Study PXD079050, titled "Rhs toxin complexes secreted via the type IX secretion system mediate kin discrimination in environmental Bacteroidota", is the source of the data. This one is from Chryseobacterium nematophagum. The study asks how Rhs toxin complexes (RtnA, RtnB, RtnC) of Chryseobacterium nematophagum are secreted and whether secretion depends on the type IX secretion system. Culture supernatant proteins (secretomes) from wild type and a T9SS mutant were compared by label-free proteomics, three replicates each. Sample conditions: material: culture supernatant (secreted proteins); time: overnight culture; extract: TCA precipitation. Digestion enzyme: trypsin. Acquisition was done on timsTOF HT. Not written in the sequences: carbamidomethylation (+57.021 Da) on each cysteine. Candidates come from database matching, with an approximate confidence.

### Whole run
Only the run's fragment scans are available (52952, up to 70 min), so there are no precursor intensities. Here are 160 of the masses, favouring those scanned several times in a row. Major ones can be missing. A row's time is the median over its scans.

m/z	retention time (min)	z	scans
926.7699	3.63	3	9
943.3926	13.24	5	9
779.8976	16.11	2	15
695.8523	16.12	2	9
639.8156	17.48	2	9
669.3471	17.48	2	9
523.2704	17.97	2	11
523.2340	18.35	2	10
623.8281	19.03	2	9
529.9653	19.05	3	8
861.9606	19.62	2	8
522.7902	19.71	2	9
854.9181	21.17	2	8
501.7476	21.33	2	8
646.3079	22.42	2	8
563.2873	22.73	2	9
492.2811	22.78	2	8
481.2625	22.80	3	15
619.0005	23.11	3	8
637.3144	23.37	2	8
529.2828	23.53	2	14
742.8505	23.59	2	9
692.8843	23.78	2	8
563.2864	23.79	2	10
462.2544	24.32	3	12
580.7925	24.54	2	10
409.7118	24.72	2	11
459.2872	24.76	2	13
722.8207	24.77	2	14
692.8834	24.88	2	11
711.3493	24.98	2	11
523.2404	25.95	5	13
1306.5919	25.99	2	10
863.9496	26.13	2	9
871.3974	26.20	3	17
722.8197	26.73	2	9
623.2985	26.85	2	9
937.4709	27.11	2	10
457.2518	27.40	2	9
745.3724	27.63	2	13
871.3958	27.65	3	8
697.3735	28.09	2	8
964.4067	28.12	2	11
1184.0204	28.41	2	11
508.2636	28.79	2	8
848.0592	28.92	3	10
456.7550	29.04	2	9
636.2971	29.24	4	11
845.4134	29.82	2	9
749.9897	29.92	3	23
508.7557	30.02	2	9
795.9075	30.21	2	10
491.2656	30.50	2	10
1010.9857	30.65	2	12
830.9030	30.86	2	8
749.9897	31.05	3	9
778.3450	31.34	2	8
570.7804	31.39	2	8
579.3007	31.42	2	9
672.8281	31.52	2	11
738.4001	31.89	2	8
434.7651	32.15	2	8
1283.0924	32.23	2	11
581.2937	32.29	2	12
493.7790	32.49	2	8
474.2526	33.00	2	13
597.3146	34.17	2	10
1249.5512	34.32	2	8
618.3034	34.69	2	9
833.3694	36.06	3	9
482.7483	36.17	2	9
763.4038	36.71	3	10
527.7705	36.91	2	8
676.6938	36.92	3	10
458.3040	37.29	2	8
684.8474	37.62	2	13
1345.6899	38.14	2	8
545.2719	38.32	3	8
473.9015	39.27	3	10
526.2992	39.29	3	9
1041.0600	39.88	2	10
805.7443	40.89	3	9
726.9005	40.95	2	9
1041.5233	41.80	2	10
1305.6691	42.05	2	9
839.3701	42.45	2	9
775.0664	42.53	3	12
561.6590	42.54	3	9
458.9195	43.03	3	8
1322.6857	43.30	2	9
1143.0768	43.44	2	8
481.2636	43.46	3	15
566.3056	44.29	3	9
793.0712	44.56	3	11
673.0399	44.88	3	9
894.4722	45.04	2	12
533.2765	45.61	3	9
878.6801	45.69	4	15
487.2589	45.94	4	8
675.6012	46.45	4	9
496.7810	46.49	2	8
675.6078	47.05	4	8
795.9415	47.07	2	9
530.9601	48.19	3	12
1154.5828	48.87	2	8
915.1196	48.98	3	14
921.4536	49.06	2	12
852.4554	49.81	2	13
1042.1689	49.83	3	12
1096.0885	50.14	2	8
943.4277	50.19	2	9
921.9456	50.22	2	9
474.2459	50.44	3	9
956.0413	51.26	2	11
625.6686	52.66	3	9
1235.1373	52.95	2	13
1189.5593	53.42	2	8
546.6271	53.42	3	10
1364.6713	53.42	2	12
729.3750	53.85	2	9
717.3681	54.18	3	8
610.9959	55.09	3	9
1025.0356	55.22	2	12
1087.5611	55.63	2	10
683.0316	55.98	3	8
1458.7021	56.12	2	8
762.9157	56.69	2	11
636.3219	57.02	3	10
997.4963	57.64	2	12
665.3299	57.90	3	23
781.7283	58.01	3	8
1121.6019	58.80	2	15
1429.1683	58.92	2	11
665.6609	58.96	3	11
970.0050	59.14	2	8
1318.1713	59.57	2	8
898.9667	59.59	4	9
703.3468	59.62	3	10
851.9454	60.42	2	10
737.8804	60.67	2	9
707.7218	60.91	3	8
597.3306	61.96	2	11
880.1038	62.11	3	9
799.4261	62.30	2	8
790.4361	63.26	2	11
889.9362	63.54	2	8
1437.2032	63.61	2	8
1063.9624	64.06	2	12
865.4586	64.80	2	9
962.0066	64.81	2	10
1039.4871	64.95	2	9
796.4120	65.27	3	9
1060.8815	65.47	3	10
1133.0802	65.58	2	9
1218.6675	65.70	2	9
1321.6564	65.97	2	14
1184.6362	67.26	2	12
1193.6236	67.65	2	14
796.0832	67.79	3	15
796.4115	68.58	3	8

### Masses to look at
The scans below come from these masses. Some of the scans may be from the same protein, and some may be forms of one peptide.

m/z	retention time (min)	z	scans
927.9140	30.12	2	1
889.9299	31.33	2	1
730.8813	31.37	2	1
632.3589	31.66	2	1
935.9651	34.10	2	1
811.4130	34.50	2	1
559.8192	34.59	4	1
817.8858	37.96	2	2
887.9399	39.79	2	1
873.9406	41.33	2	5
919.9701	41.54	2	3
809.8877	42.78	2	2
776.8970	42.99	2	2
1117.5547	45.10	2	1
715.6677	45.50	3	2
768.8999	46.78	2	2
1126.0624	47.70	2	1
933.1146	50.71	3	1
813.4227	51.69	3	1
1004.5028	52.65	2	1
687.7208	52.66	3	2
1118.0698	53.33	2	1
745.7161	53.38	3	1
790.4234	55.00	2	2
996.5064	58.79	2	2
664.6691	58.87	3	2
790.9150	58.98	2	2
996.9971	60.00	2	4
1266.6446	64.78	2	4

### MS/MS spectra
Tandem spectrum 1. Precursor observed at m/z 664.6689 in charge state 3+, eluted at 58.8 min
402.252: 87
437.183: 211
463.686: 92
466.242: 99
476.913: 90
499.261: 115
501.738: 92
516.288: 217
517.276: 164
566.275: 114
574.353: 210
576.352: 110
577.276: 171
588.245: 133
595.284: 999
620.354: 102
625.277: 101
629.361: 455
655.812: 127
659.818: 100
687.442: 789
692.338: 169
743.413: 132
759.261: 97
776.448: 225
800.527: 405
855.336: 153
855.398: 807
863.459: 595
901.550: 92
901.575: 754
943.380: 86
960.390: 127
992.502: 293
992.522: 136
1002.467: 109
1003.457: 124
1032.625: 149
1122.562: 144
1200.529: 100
Leading candidate: LAEDTDNNSMTILNSLLK (0.90)
From: M13 family peptidase (D1632_14295, A0A3M7L7M8)
Annotation: 574.353 -> y5 | 687.442 -> y6 | 800.527 -> y7 | 901.575 -> y8 | 1032.625 -> y9 | 960.390 -> b9
Probably co-isolated: THNLEPYFESFINNLR [z=3] - 466.242 -> b4 | 516.288 -> y4 | 595.284 -> b5 | 692.338 -> b6 | 776.448 -> y6 | 855.398 -> b7 | 992.522 -> y8 | 1002.467 -> b8

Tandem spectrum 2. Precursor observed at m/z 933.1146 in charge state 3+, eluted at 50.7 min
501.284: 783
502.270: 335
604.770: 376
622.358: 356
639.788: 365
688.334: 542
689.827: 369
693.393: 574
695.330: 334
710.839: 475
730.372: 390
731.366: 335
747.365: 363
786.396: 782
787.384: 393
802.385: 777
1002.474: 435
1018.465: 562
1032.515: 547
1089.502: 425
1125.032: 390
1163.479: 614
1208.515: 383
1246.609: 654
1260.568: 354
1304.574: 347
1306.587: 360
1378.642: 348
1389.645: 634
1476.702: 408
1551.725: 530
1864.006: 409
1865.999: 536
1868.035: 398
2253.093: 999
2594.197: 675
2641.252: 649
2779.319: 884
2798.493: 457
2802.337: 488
Leading candidate: GVCDLADKYDALVMVDDSHATGFIGK (0.90)
From: 2-amino-3-ketobutyrate coenzyme A ligase (kbl, A0A3M7L751)
Annotation: 622.358 -> y6 | 693.393 -> y7 | 1032.515 -> y10 | 1246.609 -> y12 | 1476.702 -> y14 | 2253.093 -> y21 | 2641.252 -> y24 | 1208.515 -> b11 | 604.770 -> b11^2 | 710.839 -> b13^2 | 1551.725 -> b14 | 2594.197 -> b24 | 786.396 -> y15-H2O^2 | 1304.574 -> b12-NH3

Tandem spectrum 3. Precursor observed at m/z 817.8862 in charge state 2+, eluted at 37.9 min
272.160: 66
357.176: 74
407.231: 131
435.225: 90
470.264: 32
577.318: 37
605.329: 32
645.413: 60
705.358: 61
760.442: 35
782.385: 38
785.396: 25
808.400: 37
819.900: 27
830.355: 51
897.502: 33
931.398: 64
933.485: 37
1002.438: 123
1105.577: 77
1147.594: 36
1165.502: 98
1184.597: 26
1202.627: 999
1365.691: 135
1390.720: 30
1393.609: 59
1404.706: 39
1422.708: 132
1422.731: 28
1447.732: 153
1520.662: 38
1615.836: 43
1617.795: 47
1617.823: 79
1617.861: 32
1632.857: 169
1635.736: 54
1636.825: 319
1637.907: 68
Leading candidate: IQDLYATYM[+15.9949]NMQK (0.50); IQDLYATYMNM[+15.9949]QK (0.40)
Localization is not certain.
From: M13 family peptidase (D1632_14295, A0A3M7L7M8)
Annotation (top candidate): 830.355 -> y6 | 931.398 -> y7 | 1002.438 -> y8 | 1165.502 -> y9 | 1393.609 -> y11 | 357.176 -> b3 | 470.264 -> b4

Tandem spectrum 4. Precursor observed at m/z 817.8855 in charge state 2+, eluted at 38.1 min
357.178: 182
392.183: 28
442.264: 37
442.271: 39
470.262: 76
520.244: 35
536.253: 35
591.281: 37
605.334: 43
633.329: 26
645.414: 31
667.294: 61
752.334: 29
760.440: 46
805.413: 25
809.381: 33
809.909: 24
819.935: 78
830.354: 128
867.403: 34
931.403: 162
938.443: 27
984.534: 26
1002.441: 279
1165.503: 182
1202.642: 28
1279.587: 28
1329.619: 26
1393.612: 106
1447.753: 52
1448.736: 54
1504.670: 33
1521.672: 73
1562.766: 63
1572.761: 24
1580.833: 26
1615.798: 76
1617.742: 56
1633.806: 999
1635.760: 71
Leading candidate: IQDLYATYMNM[+15.9949]QK (0.95); IQDLYATYM[+15.9949]NMQK (0.05)
Localization is not certain.
From: M13 family peptidase (D1632_14295, A0A3M7L7M8)
Annotation (top candidate): 536.253 -> y4 | 667.294 -> y5 | 830.354 -> y6 | 931.403 -> y7 | 1002.441 -> y8 | 1165.503 -> y9 | 1393.612 -> y11 | 1521.672 -> y12 | 357.178 -> b3 | 470.262 -> b4 | 633.329 -> b5 | 805.413 -> b7 | 867.403 -> y7-CH4SO | 938.443 -> y8-CH4SO | 1329.619 -> y11-CH4SO | 752.334 -> y12-H2O^2 | 442.264 -> a4 | 605.334 -> a5 | 392.183 -> internal-DLY | 520.244 -> internal-QDLY

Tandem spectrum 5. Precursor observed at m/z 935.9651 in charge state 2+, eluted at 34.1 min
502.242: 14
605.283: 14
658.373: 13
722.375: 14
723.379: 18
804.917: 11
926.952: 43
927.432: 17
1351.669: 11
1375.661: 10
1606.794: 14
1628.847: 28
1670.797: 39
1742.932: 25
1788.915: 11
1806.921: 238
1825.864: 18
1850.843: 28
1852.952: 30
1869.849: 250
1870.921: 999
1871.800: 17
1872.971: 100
Leading candidate: TVM[+15.9949]ATTDKGLDISLM[+15.9949]DK (0.60)
From: M13 family peptidase (D1632_14295, A0A3M7L7M8), if the peptide is right
Annotation: 722.375 -> y6 | 1351.669 -> y12 | 1670.797 -> y15 | 658.373 -> y6-CH4SO | 1606.794 -> y15-CH4SO | 502.242 -> b5-H2O | 926.952 -> precursor-H2O^2 | 927.432 -> precursor-NH3^2 | 1870.921 -> precursor

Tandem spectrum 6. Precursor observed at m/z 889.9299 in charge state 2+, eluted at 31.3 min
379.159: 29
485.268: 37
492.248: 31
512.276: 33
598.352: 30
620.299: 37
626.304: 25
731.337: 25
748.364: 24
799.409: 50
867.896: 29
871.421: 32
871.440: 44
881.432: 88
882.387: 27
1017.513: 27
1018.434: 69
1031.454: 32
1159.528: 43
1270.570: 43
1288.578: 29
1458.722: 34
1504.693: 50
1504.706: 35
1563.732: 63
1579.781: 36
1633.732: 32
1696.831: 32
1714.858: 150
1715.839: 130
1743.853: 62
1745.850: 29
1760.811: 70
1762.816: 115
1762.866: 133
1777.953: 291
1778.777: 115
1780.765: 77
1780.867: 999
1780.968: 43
Leading candidate: KIQDLYATYM[+15.9949]NM[+15.9949]QK (0.90)
From: M13 family peptidase (D1632_14295, A0A3M7L7M8)
Annotation: 1018.434 -> y8 | 485.268 -> b4 | 598.352 -> b5 | 1504.693 -> b12 | 1633.732 -> y13-NH3

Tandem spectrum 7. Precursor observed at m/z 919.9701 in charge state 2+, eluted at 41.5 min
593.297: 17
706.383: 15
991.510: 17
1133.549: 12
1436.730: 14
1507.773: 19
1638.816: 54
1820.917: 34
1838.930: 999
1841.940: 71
Leading candidate: TVMATTDKGLDISLMDK (0.90)
From: M13 family peptidase (D1632_14295, A0A3M7L7M8)
Annotation: 593.297 -> y5 | 706.383 -> y6 | 991.510 -> y9 | 1436.730 -> y13 | 1507.773 -> y14 | 1638.816 -> y15 | 1133.549 -> b11 | 1838.930 -> precursor

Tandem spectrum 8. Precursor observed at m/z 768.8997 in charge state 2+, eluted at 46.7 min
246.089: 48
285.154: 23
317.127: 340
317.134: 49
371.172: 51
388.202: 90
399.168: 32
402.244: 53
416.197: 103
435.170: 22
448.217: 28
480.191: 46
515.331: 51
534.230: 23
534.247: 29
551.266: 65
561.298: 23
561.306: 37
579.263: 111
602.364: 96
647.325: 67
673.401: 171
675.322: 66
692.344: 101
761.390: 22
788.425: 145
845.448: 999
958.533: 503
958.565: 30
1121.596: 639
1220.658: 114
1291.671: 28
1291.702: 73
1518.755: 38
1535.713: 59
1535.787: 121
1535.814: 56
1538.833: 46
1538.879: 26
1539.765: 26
Leading candidate: MNAVYLGDASLGLGR (0.99)
From: M13 family peptidase (D1632_14295, A0A3M7L7M8)
Annotation: 402.244 -> y4 | 515.331 -> y5 | 602.364 -> y6 | 673.401 -> y7 | 788.425 -> y8 | 845.448 -> y9 | 958.533 -> y10 | 1121.596 -> y11 | 561.298 -> y11^2 | 1220.658 -> y12 | 1291.702 -> y13 | 246.089 -> b2 | 317.127 -> b3 | 416.197 -> b4 | 579.263 -> b5 | 692.344 -> b6 | 399.168 -> b4-NH3 | 675.322 -> b6-NH3 | 388.202 -> a4 | 551.266 -> a5 | 285.154 -> internal-NAV | 448.217 -> internal-NAVY

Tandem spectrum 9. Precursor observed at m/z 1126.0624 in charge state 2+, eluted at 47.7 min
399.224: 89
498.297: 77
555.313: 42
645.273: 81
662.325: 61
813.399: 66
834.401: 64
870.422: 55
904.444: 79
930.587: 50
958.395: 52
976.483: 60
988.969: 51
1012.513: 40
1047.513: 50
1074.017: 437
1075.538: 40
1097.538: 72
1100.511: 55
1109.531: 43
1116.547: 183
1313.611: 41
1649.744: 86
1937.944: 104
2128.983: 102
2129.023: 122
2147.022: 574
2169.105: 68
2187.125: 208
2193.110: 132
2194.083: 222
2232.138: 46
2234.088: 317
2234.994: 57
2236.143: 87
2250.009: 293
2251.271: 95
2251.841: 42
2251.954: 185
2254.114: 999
Leading candidate: LAEDTDNNSM[+15.9949]TILNSLLKDK (0.60)
From: M13 family peptidase (D1632_14295, A0A3M7L7M8), if the peptide is right
Annotation: 1937.944 -> y17 | 645.273 -> b6

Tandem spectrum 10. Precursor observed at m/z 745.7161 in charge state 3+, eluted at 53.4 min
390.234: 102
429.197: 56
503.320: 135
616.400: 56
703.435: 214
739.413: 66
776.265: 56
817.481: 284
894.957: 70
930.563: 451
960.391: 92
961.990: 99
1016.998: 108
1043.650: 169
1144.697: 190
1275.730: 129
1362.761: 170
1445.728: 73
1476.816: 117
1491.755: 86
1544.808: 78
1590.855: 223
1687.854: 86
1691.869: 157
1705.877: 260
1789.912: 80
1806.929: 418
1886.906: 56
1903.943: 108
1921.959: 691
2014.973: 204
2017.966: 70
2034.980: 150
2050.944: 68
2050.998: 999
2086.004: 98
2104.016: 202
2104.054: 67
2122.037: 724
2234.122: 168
Against scan 1, this peptide measures about 243.14 Da heavier. Shared peaks include scan 1's b9. Shifted by that mass: scan 1's y5 to 817.481 (y7 here), y6 to 930.563 (y8 here), y7 to 1043.650 (y9 here), y8 to 1144.697 (y10 here).
Leading candidate: LAEDTDNNSMTILNSLLKDK (0.99)
From: M13 family peptidase (D1632_14295, A0A3M7L7M8)
Annotation: 390.234 -> y3 | 503.320 -> y4 | 616.400 -> y5 | 703.435 -> y6 | 817.481 -> y7 | 930.563 -> y8 | 1043.650 -> y9 | 1144.697 -> y10 | 1275.730 -> y11 | 1362.761 -> y12 | 1476.816 -> y13 | 1590.855 -> y14 | 1705.877 -> y15 | 1806.929 -> y16 | 1921.959 -> y17 | 2050.998 -> y18 | 2122.037 -> y19 | 429.197 -> b4 | 960.391 -> b9 | 1687.854 -> y15-H2O | 1789.912 -> y16-NH3 | 894.957 -> y16-H2O^2 | 1903.943 -> y17-H2O | 1016.998 -> y18-H2O^2 | 2104.016 -> y19-H2O

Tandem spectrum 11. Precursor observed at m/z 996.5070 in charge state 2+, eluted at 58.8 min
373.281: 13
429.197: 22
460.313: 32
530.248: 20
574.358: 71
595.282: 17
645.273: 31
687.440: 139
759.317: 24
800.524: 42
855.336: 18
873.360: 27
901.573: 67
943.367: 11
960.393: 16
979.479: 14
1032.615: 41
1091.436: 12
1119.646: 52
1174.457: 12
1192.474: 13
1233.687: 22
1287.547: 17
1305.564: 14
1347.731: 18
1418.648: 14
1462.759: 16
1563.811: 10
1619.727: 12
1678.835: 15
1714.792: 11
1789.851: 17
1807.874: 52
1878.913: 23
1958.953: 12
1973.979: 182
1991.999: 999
The same neutral mass as scan 1, at another charge and at about the same time. The peaks in common include that scan's b9, y5, y6, y7, y8 and y9.
Leading candidate: LAEDTDNNSMTILNSLLK (0.99)
From: M13 family peptidase (D1632_14295, A0A3M7L7M8)
Annotation: 373.281 -> y3 | 460.313 -> y4 | 574.358 -> y5 | 687.440 -> y6 | 800.524 -> y7 | 901.573 -> y8 | 1032.615 -> y9 | 1119.646 -> y10 | 1233.687 -> y11 | 1347.731 -> y12 | 1462.759 -> y13 | 1563.811 -> y14 | 1678.835 -> y15 | 1807.874 -> y16 | 1878.913 -> y17 | 429.197 -> b4 | 530.248 -> b5 | 645.273 -> b6 | 759.317 -> b7 | 873.360 -> b8 | 960.393 -> b9 | 1091.436 -> b10 | 1192.474 -> b11 | 1305.564 -> b12 | 1418.648 -> b13 | 1619.727 -> b15 | 1789.851 -> y16-H2O | 943.367 -> b9-NH3 | 1287.547 -> b12-H2O | 1714.792 -> b16-H2O | 1991.999 -> precursor

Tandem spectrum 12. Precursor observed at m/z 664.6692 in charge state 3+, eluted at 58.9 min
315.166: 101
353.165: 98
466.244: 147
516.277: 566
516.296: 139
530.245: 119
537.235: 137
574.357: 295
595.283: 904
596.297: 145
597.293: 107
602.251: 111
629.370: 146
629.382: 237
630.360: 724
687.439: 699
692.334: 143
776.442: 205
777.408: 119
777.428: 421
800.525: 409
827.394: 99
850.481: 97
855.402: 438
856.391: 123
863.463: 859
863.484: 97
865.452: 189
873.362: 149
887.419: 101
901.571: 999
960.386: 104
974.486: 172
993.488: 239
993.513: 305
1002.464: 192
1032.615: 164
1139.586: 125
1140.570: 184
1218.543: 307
The same precursor as scan 1 and at about the same time. The peaks in common include that scan's b9, y5, y6, y7, y8 and y9.
Leading candidate: LAEDTDNNSMTILNSLLK (0.90)
From: M13 family peptidase (D1632_14295, A0A3M7L7M8)
Annotation: 574.357 -> y5 | 687.439 -> y6 | 800.525 -> y7 | 901.571 -> y8 | 1032.615 -> y9 | 530.245 -> b5 | 873.362 -> b8 | 960.386 -> b9 | 315.166 -> internal-LNS
Probably co-isolated: THNLEPYFESFINNLR [z=3] - 466.244 -> b4 | 595.283 -> b5 | 629.370 -> y5 | 692.334 -> b6 | 776.442 -> y6 | 855.402 -> b7 | 1002.464 -> b8 | 1139.586 -> y9 | 1218.543 -> b10

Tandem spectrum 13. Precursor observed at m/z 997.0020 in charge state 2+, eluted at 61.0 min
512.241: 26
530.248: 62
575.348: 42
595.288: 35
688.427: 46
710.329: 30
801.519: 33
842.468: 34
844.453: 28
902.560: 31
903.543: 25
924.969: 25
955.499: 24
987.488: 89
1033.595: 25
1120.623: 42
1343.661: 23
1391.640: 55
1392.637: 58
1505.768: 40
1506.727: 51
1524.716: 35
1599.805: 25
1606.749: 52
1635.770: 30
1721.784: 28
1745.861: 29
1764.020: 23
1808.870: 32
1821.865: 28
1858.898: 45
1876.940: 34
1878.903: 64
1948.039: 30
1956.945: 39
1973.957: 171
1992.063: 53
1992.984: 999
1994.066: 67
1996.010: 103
Compared with scan 11, the neutral mass is about 0.99 Da heavier. The peaks in common include that scan's b5. Moved by the same mass: that scan's y5 to 575.348, y6 to 688.427, y7 to 801.519, y8 to 902.560, y9 to 1033.595.
Leading candidate: LAEDTDNNSMTILN[+0.9840]SLLK (0.85)
From: M13 family peptidase (D1632_14295, A0A3M7L7M8)
Annotation: 575.348 -> y5 | 688.427 -> y6 | 801.519 -> y7 | 902.560 -> y8 | 1033.595 -> y9 | 1120.623 -> y10 | 1808.870 -> y16 | 530.248 -> b5 | 512.241 -> b5-H2O | 1992.984 -> precursor

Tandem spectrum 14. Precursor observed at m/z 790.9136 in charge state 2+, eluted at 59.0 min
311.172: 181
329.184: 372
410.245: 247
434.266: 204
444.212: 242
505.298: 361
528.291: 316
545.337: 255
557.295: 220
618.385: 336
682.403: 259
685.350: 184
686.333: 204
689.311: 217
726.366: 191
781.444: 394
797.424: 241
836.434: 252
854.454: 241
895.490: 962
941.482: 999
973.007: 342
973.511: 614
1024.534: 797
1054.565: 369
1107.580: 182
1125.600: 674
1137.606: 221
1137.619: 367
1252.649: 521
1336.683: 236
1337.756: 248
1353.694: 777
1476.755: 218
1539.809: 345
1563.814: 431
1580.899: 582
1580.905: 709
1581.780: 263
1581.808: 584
Leading candidate: NLTDLQ[+0.9840]NYLASVTK (0.98)
From: M13 family peptidase (D1632_14295, A0A3M7L7M8)
Annotation: 434.266 -> y4 | 505.298 -> y5 | 618.385 -> y6 | 781.444 -> y7 | 895.490 -> y8 | 1024.534 -> y9 | 1137.619 -> y10 | 1252.649 -> y11 | 1353.694 -> y12 | 329.184 -> b3 | 444.212 -> b4 | 557.295 -> b5 | 686.333 -> b6 | 1336.683 -> y12-NH3 | 311.172 -> b3-H2O

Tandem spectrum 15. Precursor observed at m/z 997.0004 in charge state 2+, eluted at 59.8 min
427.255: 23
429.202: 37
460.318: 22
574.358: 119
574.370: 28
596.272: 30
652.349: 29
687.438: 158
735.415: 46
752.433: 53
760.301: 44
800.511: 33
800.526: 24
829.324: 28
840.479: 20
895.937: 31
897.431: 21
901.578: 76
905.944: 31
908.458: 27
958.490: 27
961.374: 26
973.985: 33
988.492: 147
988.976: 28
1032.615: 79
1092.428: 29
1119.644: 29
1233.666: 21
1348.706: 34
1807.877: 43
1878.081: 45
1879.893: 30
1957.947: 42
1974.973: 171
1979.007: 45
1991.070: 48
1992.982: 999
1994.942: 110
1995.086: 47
Compared with scan 11, the neutral mass is about 0.99 Da heavier. The peaks in common include scan 11's y4, y5, y6, y7, y8, y9, y10 and y11. Shifted by that mass: scan 11's b7 to 760.301, b9 to 961.374, b10 to 1092.428, y12 to 1348.706, y17 to 1879.893.
Leading candidate: LAEDTDN[+0.9840]NSMTILNSLLK (0.95)
From: M13 family peptidase (D1632_14295, A0A3M7L7M8)
Annotation: 460.318 -> y4 | 574.358 -> y5 | 687.438 -> y6 | 800.526 -> y7 | 901.578 -> y8 | 1032.615 -> y9 | 1119.644 -> y10 | 1233.666 -> y11 | 1348.706 -> y12 | 1879.893 -> y17 | 429.202 -> b4 | 760.301 -> b7 | 961.374 -> b9 | 1092.428 -> b10 | 895.937 -> y16-H2O^2 | 988.492 -> precursor-NH3^2 | 1992.982 -> precursor

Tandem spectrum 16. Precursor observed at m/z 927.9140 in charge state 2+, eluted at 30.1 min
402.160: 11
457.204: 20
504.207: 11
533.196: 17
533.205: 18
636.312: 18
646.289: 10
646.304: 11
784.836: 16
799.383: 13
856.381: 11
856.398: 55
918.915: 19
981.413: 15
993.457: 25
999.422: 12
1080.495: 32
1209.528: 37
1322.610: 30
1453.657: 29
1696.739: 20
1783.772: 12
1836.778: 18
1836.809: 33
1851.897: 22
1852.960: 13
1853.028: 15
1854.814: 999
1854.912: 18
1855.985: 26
Leading candidate: ASQDMIESHGYGMSSVR (0.99)
From: 2-amino-3-ketobutyrate coenzyme A ligase (kbl, A0A3M7L751)
Annotation: 636.312 -> y6 | 799.383 -> y7 | 856.398 -> y8 | 993.457 -> y9 | 1080.495 -> y10 | 1209.528 -> y11 | 1322.610 -> y12 | 1453.657 -> y13 | 784.836 -> y14^2 | 1696.739 -> y15 | 1783.772 -> y16 | 402.160 -> b4 | 533.205 -> b5 | 646.289 -> b6 | 999.422 -> b9 | 981.413 -> b9-H2O | 918.915 -> precursor-H2O^2 | 1854.814 -> precursor

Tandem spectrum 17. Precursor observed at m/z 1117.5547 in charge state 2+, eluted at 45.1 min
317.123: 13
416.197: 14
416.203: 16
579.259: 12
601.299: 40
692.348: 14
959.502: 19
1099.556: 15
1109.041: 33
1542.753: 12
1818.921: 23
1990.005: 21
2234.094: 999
Compared with scan 8, the neutral mass is about 697.31 Da heavier. Recurring here: that scan's b3, b4, b5 and b6. Moved by the same mass: that scan's y4 to 1099.556 (y9 here), y9 to 1542.753 (y14 here), y11 to 1818.921 (y16 here).
Leading candidate: MNAVYLGDASLGLGRDYYQK (0.90)
From: M13 family peptidase (D1632_14295, A0A3M7L7M8)
Annotation: 601.299 -> y4 | 1099.556 -> y9 | 1542.753 -> y14 | 1818.921 -> y16 | 959.502 -> y17^2 | 317.123 -> b3 | 416.197 -> b4 | 579.259 -> b5 | 692.348 -> b6 | 1109.041 -> precursor-NH3^2 | 2234.094 -> precursor

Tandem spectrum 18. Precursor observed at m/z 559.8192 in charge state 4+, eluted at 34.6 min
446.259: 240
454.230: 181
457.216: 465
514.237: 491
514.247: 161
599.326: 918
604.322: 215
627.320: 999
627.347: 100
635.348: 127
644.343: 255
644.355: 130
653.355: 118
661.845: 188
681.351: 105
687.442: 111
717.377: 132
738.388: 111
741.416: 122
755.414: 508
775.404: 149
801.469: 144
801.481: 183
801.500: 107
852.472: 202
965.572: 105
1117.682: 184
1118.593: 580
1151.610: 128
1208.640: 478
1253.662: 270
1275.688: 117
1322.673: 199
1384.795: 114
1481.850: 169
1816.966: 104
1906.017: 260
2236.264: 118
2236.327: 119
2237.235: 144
Leading candidate: RNADGIKPIQDNINKIDAIK (0.99)
From: M13 family peptidase (D1632_14295, A0A3M7L7M8)
Annotation: 446.259 -> y4 | 687.442 -> y6 | 801.481 -> y7 | 1384.795 -> y12 | 1481.850 -> y13 | 741.416 -> y13^2 | 457.216 -> b4 | 514.237 -> b5 | 627.320 -> b6 | 755.414 -> b7 | 852.472 -> b8 | 965.572 -> b9 | 1208.640 -> b11 | 1322.673 -> b12 | 661.845 -> b12^2 | 775.404 -> b14^2 | 1906.017 -> b17 | 1253.662 -> y11-H2O | 627.347 -> y11-H2O^2 | 738.388 -> b7-NH3 | 599.326 -> a6 | 454.230 -> internal-PIQD

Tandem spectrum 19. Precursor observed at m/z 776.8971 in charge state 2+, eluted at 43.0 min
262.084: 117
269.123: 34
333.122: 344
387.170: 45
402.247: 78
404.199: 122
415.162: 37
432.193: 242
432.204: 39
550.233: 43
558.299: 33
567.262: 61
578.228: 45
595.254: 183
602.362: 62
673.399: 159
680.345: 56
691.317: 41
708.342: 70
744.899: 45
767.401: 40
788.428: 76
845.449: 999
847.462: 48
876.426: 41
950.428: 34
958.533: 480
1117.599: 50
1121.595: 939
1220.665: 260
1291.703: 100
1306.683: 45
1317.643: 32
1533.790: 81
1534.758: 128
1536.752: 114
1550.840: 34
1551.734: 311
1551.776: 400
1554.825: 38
Compared with scan 8, this peptide measures about 15.99 Da heavier. The peaks in common include scan 8's y6, y7, y8, y9, y10, y11, y12 and y13. Moved by the same mass: that scan's b2 to 262.084, b3 to 333.122, b4 to 432.193, b5 to 595.254, b6 to 708.342.
Leading candidate: M[+15.9949]NAVYLGDASLGLGR (0.99)
From: M13 family peptidase (D1632_14295, A0A3M7L7M8)
Annotation: 402.247 -> y4 | 602.362 -> y6 | 673.399 -> y7 | 788.428 -> y8 | 845.449 -> y9 | 958.533 -> y10 | 1121.595 -> y11 | 1220.665 -> y12 | 1291.703 -> y13 | 262.084 -> b2 | 333.122 -> b3 | 432.193 -> b4 | 595.254 -> b5 | 708.342 -> b6 | 269.123 -> b3-CH4SO | 415.162 -> b4-NH3 | 578.228 -> b5-NH3 | 691.317 -> b6-NH3 | 404.199 -> a4 | 567.262 -> a5 | 680.345 -> a6 | 744.899 -> precursor-CH4SO^2

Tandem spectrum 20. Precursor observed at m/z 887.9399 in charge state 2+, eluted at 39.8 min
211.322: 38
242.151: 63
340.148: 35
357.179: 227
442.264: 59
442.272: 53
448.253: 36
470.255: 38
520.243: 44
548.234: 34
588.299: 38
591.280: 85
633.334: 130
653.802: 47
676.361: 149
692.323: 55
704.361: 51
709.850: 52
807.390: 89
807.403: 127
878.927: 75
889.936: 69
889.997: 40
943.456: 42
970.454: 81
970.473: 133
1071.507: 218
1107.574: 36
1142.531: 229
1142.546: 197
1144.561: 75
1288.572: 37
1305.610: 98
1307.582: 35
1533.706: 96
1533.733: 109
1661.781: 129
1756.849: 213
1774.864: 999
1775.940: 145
Against scan 4, the neutral mass is about 140.11 Da heavier. Shared peaks include scan 4's b3, b4 and b5. Shifted by that mass: that scan's y4 to 676.361 (y5 here), y5 to 807.390 (y6 here), y6 to 970.454 (y7 here), y7 to 1071.507 (y8 here), y8 to 1142.546 (y9 here).
Leading candidate: IQDLYATYMNMQKR (0.99)
From: M13 family peptidase (D1632_14295, A0A3M7L7M8)
Annotation: 676.361 -> y5 | 807.390 -> y6 | 970.454 -> y7 | 1071.507 -> y8 | 1142.546 -> y9 | 1305.610 -> y10 | 709.850 -> y11^2 | 1533.706 -> y12 | 1661.781 -> y13 | 242.151 -> b2 | 357.179 -> b3 | 470.255 -> b4 | 633.334 -> b5 | 704.361 -> b6 | 1288.572 -> y10-NH3 | 340.148 -> b3-NH3 | 442.264 -> a4 | 878.927 -> precursor-H2O^2 | 1774.864 -> precursor | 520.243 -> internal-QDLY

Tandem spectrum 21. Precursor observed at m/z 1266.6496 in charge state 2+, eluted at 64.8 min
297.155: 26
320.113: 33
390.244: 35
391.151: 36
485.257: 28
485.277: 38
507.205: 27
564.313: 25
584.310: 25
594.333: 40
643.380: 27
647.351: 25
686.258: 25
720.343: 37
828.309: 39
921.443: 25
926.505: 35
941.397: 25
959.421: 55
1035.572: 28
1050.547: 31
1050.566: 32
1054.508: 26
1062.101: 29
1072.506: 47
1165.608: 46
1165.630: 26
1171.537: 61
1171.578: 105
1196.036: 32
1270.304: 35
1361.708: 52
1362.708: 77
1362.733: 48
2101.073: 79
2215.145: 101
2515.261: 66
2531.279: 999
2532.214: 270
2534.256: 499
Leading candidate: GFDIPDGDAAIVPVMLYDAPLSQK (0.90)
From: 2-amino-3-ketobutyrate coenzyme A ligase (kbl, A0A3M7L751)
Annotation: 643.380 -> y6 | 1165.608 -> y10 | 1361.708 -> y12 | 1050.547 -> y20^2 | 959.421 -> b10 | 1072.506 -> b11 | 1171.578 -> b12 | 941.397 -> b10-H2O | 1054.508 -> b11-H2O | 1362.708 -> y12 M+1

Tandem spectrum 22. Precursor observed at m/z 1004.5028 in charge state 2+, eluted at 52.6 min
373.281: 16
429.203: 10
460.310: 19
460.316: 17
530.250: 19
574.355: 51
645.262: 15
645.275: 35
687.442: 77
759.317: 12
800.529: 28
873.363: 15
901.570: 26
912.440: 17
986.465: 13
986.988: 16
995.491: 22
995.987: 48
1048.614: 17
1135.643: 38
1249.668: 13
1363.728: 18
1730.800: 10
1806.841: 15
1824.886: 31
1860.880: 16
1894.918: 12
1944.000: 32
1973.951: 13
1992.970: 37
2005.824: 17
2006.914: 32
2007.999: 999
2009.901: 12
Compared with scan 11, this peptide measures about 15.99 Da heavier. Shared peaks include scan 11's b7, b8, y3, y4, y5, y6, y7 and y8. Shifted by that mass: scan 11's y9 to 1048.614, y10 to 1135.643, y11 to 1249.668, y12 to 1363.728, y17 to 1894.918.
Leading candidate: LAEDTDNNSM[+15.9949]TILNSLLK (0.99)
From: M13 family peptidase (D1632_14295, A0A3M7L7M8)
Annotation: 373.281 -> y3 | 460.310 -> y4 | 574.355 -> y5 | 687.442 -> y6 | 800.529 -> y7 | 901.570 -> y8 | 1048.614 -> y9 | 1135.643 -> y10 | 1249.668 -> y11 | 1363.728 -> y12 | 912.440 -> y16^2 | 1894.918 -> y17 | 429.203 -> b4 | 530.250 -> b5 | 645.275 -> b6 | 759.317 -> b7 | 873.363 -> b8 | 1806.841 -> y16-NH3 | 1730.800 -> b16-H2O | 995.491 -> precursor-H2O^2 | 995.987 -> precursor-NH3^2 | 2007.999 -> precursor

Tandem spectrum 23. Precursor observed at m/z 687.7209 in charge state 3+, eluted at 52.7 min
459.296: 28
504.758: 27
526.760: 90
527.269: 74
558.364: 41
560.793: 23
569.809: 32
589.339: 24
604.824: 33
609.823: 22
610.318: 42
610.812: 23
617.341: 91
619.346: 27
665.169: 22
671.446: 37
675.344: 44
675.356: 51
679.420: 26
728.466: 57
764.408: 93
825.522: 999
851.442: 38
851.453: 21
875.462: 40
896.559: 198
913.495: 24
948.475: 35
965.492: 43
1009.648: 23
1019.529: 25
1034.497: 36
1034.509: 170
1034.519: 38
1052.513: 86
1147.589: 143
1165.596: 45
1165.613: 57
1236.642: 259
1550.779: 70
Leading candidate: SRPYLFSNSLAPGIVGAALK (0.99)
From: 2-amino-3-ketobutyrate coenzyme A ligase (kbl, A0A3M7L751)
Annotation: 459.296 -> y5 | 558.364 -> y6 | 671.446 -> y7 | 728.466 -> y8 | 825.522 -> y9 | 896.559 -> y10 | 1009.648 -> y11 | 617.341 -> b5 | 764.408 -> b6 | 851.442 -> b7 | 965.492 -> b8 | 1052.513 -> b9 | 526.760 -> b9^2 | 1165.596 -> b10 | 1236.642 -> b11 | 948.475 -> b8-NH3 | 1034.509 -> b9-H2O | 1147.589 -> b10-H2O | 609.823 -> b11-H2O^2 | 610.318 -> b11-NH3^2

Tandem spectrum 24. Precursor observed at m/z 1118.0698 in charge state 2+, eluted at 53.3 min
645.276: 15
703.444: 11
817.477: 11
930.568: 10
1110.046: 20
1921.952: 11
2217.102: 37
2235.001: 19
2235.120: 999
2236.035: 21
The same neutral mass as scan 10, at another charge and at about the same time. Recurring here: that scan's y6, y7, y8 and y17.
Leading candidate: LAEDTDNNSMTILNSLLKDK (0.90)
From: M13 family peptidase (D1632_14295, A0A3M7L7M8)
Annotation: 703.444 -> y6 | 817.477 -> y7 | 930.568 -> y8 | 1921.952 -> y17 | 645.276 -> b6 | 2235.120 -> precursor

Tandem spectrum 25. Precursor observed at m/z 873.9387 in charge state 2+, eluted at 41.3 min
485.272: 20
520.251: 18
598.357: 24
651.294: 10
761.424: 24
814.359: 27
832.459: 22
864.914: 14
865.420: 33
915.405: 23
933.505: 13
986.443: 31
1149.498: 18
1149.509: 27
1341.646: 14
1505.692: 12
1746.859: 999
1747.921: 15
Compared with scan 6, the neutral mass is about 31.98 Da lighter. Shared peaks include scan 6's b4 and b5. Moved by the same mass: that scan's y8 to 986.443.
Leading candidate: KIQDLYATYMNMQK (0.99)
From: M13 family peptidase (D1632_14295, A0A3M7L7M8)
Annotation: 520.251 -> y4 | 651.294 -> y5 | 814.359 -> y6 | 915.405 -> y7 | 986.443 -> y8 | 1149.509 -> y9 | 1505.692 -> y12 | 485.272 -> b4 | 598.357 -> b5 | 761.424 -> b6 | 832.459 -> b7 | 933.505 -> b8 | 1341.646 -> b11 | 865.420 -> precursor-NH3^2 | 1746.859 -> precursor

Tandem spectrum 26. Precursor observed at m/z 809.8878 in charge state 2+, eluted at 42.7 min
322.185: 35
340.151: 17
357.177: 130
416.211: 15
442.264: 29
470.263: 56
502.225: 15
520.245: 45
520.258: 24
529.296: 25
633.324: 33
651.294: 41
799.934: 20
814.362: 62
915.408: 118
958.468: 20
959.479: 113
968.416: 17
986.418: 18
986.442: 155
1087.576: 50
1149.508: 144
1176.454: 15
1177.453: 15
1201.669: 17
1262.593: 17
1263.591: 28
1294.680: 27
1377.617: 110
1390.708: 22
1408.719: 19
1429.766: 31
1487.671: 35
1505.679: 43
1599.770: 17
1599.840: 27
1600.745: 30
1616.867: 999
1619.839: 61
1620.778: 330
Against scan 4, this peptide measures about 16.00 Da lighter. The peaks in common include that scan's b3, b4 and b5. Moved by the same mass: scan 4's y4 to 520.258, y5 to 651.294, y6 to 814.362, y7 to 915.408, y8 to 986.442.
Leading candidate: IQDLYATYMNMQK (0.99)
From: M13 family peptidase (D1632_14295, A0A3M7L7M8)
Annotation: 520.258 -> y4 | 651.294 -> y5 | 814.362 -> y6 | 915.408 -> y7 | 986.442 -> y8 | 1149.508 -> y9 | 1262.593 -> y10 | 1377.617 -> y11 | 1505.679 -> y12 | 357.177 -> b3 | 470.263 -> b4 | 633.324 -> b5 | 1487.671 -> y12-H2O | 340.151 -> b3-NH3 | 442.264 -> a4 | 520.245 -> internal-QDLY

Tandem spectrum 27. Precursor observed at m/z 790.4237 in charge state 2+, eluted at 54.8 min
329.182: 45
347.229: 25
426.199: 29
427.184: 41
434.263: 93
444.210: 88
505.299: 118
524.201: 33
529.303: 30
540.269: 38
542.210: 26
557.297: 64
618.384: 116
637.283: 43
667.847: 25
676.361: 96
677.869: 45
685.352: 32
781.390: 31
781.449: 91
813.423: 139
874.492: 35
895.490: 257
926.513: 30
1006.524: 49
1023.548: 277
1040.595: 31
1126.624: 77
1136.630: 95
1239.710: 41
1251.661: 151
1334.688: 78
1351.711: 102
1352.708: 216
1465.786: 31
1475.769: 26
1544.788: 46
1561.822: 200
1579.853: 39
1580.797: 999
Against scan 14, this peptide measures about 0.98 Da lighter. Recurring here: scan 14's b3, b4, b5, y4, y5, y6, y7 and y8. Moved by the same mass: that scan's b6 to 685.352, y9 to 1023.548, y10 to 1136.630, y11 to 1251.661, y12 to 1352.708.
Leading candidate: NLTDLQNYLASVTK (0.99)
From: M13 family peptidase (D1632_14295, A0A3M7L7M8)
Annotation: 347.229 -> y3 | 434.263 -> y4 | 505.299 -> y5 | 618.384 -> y6 | 781.449 -> y7 | 895.490 -> y8 | 1023.548 -> y9 | 1136.630 -> y10 | 1251.661 -> y11 | 1352.708 -> y12 | 1465.786 -> y13 | 329.182 -> b3 | 444.210 -> b4 | 557.297 -> b5 | 685.352 -> b6 | 1006.524 -> y9-NH3 | 1334.688 -> y12-H2O | 667.847 -> y12-H2O^2 | 426.199 -> b4-H2O | 427.184 -> b4-NH3 | 540.269 -> b5-NH3 | 781.390 -> b7-H2O | 529.303 -> a5

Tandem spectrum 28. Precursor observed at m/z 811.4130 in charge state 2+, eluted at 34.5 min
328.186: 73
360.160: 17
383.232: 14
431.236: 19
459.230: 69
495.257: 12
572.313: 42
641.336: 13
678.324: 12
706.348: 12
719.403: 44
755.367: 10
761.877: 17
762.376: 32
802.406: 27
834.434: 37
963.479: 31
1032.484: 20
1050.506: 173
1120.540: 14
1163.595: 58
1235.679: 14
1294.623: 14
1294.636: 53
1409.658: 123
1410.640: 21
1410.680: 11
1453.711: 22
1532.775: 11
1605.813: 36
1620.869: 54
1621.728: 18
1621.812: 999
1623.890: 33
Leading candidate: VIDMISEDTSLRDK (0.99)
From: 2-amino-3-ketobutyrate coenzyme A ligase (kbl, A0A3M7L751)
Annotation: 719.403 -> y6 | 834.434 -> y7 | 963.479 -> y8 | 1050.506 -> y9 | 1163.595 -> y10 | 1294.636 -> y11 | 1409.658 -> y12 | 761.877 -> y13^2 | 328.186 -> b3 | 459.230 -> b4 | 572.313 -> b5 | 1032.484 -> y9-H2O | 641.336 -> b6-H2O | 431.236 -> a4 | 802.406 -> precursor-H2O^2 | 1621.812 -> precursor | 360.160 -> internal-IDM | 762.376 -> y13^2 M+1

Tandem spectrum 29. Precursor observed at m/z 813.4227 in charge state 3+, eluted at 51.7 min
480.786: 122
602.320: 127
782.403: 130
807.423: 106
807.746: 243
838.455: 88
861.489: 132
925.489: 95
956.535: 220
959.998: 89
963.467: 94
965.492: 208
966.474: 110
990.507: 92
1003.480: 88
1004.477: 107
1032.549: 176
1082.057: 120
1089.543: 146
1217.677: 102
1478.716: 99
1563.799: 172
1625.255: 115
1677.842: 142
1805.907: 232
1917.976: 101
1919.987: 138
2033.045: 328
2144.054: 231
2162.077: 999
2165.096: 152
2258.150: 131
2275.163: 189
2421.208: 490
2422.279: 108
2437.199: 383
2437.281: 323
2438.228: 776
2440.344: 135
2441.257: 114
Leading candidate: YLENLQNELQNIENDGLYKK (0.90)
From: 2-amino-3-ketobutyrate coenzyme A ligase (kbl, A0A3M7L751)
Annotation: 966.474 -> y8 | 1563.799 -> y13 | 782.403 -> y13^2 | 1677.842 -> y14 | 1805.907 -> y15 | 959.998 -> y16^2 | 2033.045 -> y17 | 2162.077 -> y18 | 2275.163 -> y19 | 1004.477 -> b8 | 2144.054 -> y18-H2O | 2258.150 -> y19-NH3 | 807.423 -> precursor-H2O^3 | 807.746 -> precursor-NH3^3 | 2438.228 -> precursor

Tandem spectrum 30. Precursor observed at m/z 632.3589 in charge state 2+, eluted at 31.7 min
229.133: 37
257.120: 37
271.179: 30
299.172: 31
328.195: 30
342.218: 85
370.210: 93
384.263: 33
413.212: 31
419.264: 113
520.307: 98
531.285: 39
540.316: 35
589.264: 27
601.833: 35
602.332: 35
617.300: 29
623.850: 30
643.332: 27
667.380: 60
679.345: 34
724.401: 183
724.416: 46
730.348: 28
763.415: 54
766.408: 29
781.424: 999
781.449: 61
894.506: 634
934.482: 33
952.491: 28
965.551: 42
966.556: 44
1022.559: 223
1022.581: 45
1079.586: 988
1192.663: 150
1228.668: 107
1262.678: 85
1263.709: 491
Leading candidate: ALGGALGGFTSGKK (0.99)
From: 2-amino-3-ketobutyrate coenzyme A ligase (kbl, A0A3M7L751)
Annotation: 419.264 -> y4 | 520.307 -> y5 | 667.380 -> y6 | 724.401 -> y7 | 781.424 -> y8 | 894.506 -> y9 | 965.551 -> y10 | 1022.559 -> y11 | 1079.586 -> y12 | 1192.663 -> y13 | 299.172 -> b4 | 370.210 -> b5 | 540.316 -> b7 | 763.415 -> y8-H2O | 271.179 -> a4 | 623.850 -> precursor-NH3^2 | 1263.709 -> precursor | 966.556 -> y10 M+1

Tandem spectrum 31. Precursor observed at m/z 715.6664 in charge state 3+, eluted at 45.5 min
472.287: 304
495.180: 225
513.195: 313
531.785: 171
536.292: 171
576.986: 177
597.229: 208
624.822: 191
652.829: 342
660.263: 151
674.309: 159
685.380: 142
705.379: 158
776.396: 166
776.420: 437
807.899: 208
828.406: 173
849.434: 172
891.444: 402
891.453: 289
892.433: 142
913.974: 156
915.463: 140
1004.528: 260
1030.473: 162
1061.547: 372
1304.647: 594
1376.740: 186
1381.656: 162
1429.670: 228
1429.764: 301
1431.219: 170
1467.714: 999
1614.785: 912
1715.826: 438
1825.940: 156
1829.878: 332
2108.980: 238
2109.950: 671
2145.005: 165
Leading candidate: EGENTFYGWGIDADLKDSK (0.99)
From: M13 family peptidase (D1632_14295, A0A3M7L7M8)
Annotation: 705.379 -> y6 | 776.420 -> y7 | 891.444 -> y8 | 1004.528 -> y9 | 1061.547 -> y10 | 1304.647 -> y12 | 652.829 -> y12^2 | 1467.714 -> y13 | 1614.785 -> y14 | 807.899 -> y14^2 | 1715.826 -> y15 | 1829.878 -> y16 | 513.195 -> b5-H2O | 660.263 -> b6-H2O

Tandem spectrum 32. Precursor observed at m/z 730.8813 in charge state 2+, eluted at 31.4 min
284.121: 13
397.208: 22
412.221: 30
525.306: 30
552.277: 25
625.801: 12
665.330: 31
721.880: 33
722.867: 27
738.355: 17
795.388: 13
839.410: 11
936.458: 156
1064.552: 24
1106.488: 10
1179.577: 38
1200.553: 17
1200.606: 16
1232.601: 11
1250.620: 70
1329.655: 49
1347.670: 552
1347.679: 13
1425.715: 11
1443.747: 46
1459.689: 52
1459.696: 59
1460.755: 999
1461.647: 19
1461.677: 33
Leading candidate: IPADKPTWGSFNK (0.99)
From: M13 family peptidase (D1632_14295, A0A3M7L7M8)
Annotation: 552.277 -> y5 | 738.355 -> y6 | 839.410 -> y7 | 936.458 -> y8 | 1064.552 -> y9 | 1179.577 -> y10 | 1250.620 -> y11 | 1347.670 -> y12 | 397.208 -> b4 | 525.306 -> b5 | 1200.606 -> b11 | 1232.601 -> y11-H2O | 1329.655 -> y12-H2O | 665.330 -> y12-H2O^2 | 721.880 -> precursor-H2O^2 | 1460.755 -> precursor | 412.221 -> internal-PADK

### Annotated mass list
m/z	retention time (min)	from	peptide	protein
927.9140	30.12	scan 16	ASQDMIESHGYGMSSVR	kbl
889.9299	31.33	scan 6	KIQDLYATYM[+15.9949]NM[+15.9949]QK	M13 family peptidase (A0A3M7L7M8)
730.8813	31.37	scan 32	IPADKPTWGSFNK	M13 family peptidase (A0A3M7L7M8)
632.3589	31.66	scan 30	ALGGALGGFTSGKK	kbl
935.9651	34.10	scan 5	TVM[+15.9949]ATTDKGLDISLM[+15.9949]DK (uncertain)	M13 family peptidase (A0A3M7L7M8), if the peptide is right
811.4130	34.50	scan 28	VIDMISEDTSLRDK	kbl
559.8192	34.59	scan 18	RNADGIKPIQDNINKIDAIK	M13 family peptidase (A0A3M7L7M8)
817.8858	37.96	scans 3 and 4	IQDLYATYMNM[+15.9949]QK (site uncertain)	M13 family peptidase (A0A3M7L7M8)
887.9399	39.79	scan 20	IQDLYATYMNMQKR	M13 family peptidase (A0A3M7L7M8)
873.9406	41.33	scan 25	KIQDLYATYMNMQK	M13 family peptidase (A0A3M7L7M8)
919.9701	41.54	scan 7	TVMATTDKGLDISLMDK	M13 family peptidase (A0A3M7L7M8)
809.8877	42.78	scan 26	IQDLYATYMNMQK	M13 family peptidase (A0A3M7L7M8)
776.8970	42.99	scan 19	M[+15.9949]NAVYLGDASLGLGR	M13 family peptidase (A0A3M7L7M8)
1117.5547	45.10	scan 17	MNAVYLGDASLGLGRDYYQK	M13 family peptidase (A0A3M7L7M8)
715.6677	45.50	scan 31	EGENTFYGWGIDADLKDSK	M13 family peptidase (A0A3M7L7M8)
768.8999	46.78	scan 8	MNAVYLGDASLGLGR	M13 family peptidase (A0A3M7L7M8)
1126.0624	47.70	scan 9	LAEDTDNNSM[+15.9949]TILNSLLKDK (uncertain)	M13 family peptidase (A0A3M7L7M8), if the peptide is right
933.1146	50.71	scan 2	GVCDLADKYDALVMVDDSHATGFIGK	kbl
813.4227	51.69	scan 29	YLENLQNELQNIENDGLYKK	kbl
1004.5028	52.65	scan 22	LAEDTDNNSM[+15.9949]TILNSLLK	M13 family peptidase (A0A3M7L7M8)
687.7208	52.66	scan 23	SRPYLFSNSLAPGIVGAALK	kbl
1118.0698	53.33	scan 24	LAEDTDNNSMTILNSLLKDK	M13 family peptidase (A0A3M7L7M8)
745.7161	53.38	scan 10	LAEDTDNNSMTILNSLLKDK	M13 family peptidase (A0A3M7L7M8)
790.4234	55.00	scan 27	NLTDLQNYLASVTK	M13 family peptidase (A0A3M7L7M8)
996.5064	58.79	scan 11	LAEDTDNNSMTILNSLLK	M13 family peptidase (A0A3M7L7M8)
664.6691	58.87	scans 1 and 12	LAEDTDNNSMTILNSLLK	M13 family peptidase (A0A3M7L7M8)
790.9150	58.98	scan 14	NLTDLQ[+0.9840]NYLASVTK	M13 family peptidase (A0A3M7L7M8)
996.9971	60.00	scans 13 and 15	LAEDTDN[+0.9840]NSMTILNSLLK	M13 family peptidase (A0A3M7L7M8)
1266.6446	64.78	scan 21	GFDIPDGDAAIVPVMLYDAPLSQK	kbl

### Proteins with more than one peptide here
- Scans 1, 3, 4, 6, 7, 8, 10, 11, 12, 13, 14, 15, 17, 18, 19, 20, 22, 24, 25, 26, 27, 31 and 32: 12 peptides of M13 family peptidase (D1632_14295, A0A3M7L7M8). These scans cover residues 29-45, 67-99 and 108-194 of its 685 residues. Scans 5 and 9 may belong here too.
- Scans 2, 16, 21, 23, 28, 29 and 30: 7 peptides of 2-amino-3-ketobutyrate coenzyme A ligase (kbl, A0A3M7L751). These scans cover residues 6-25, 64-80, 195-220, 245-258, 268-301 and 317-340 of its 398 residues.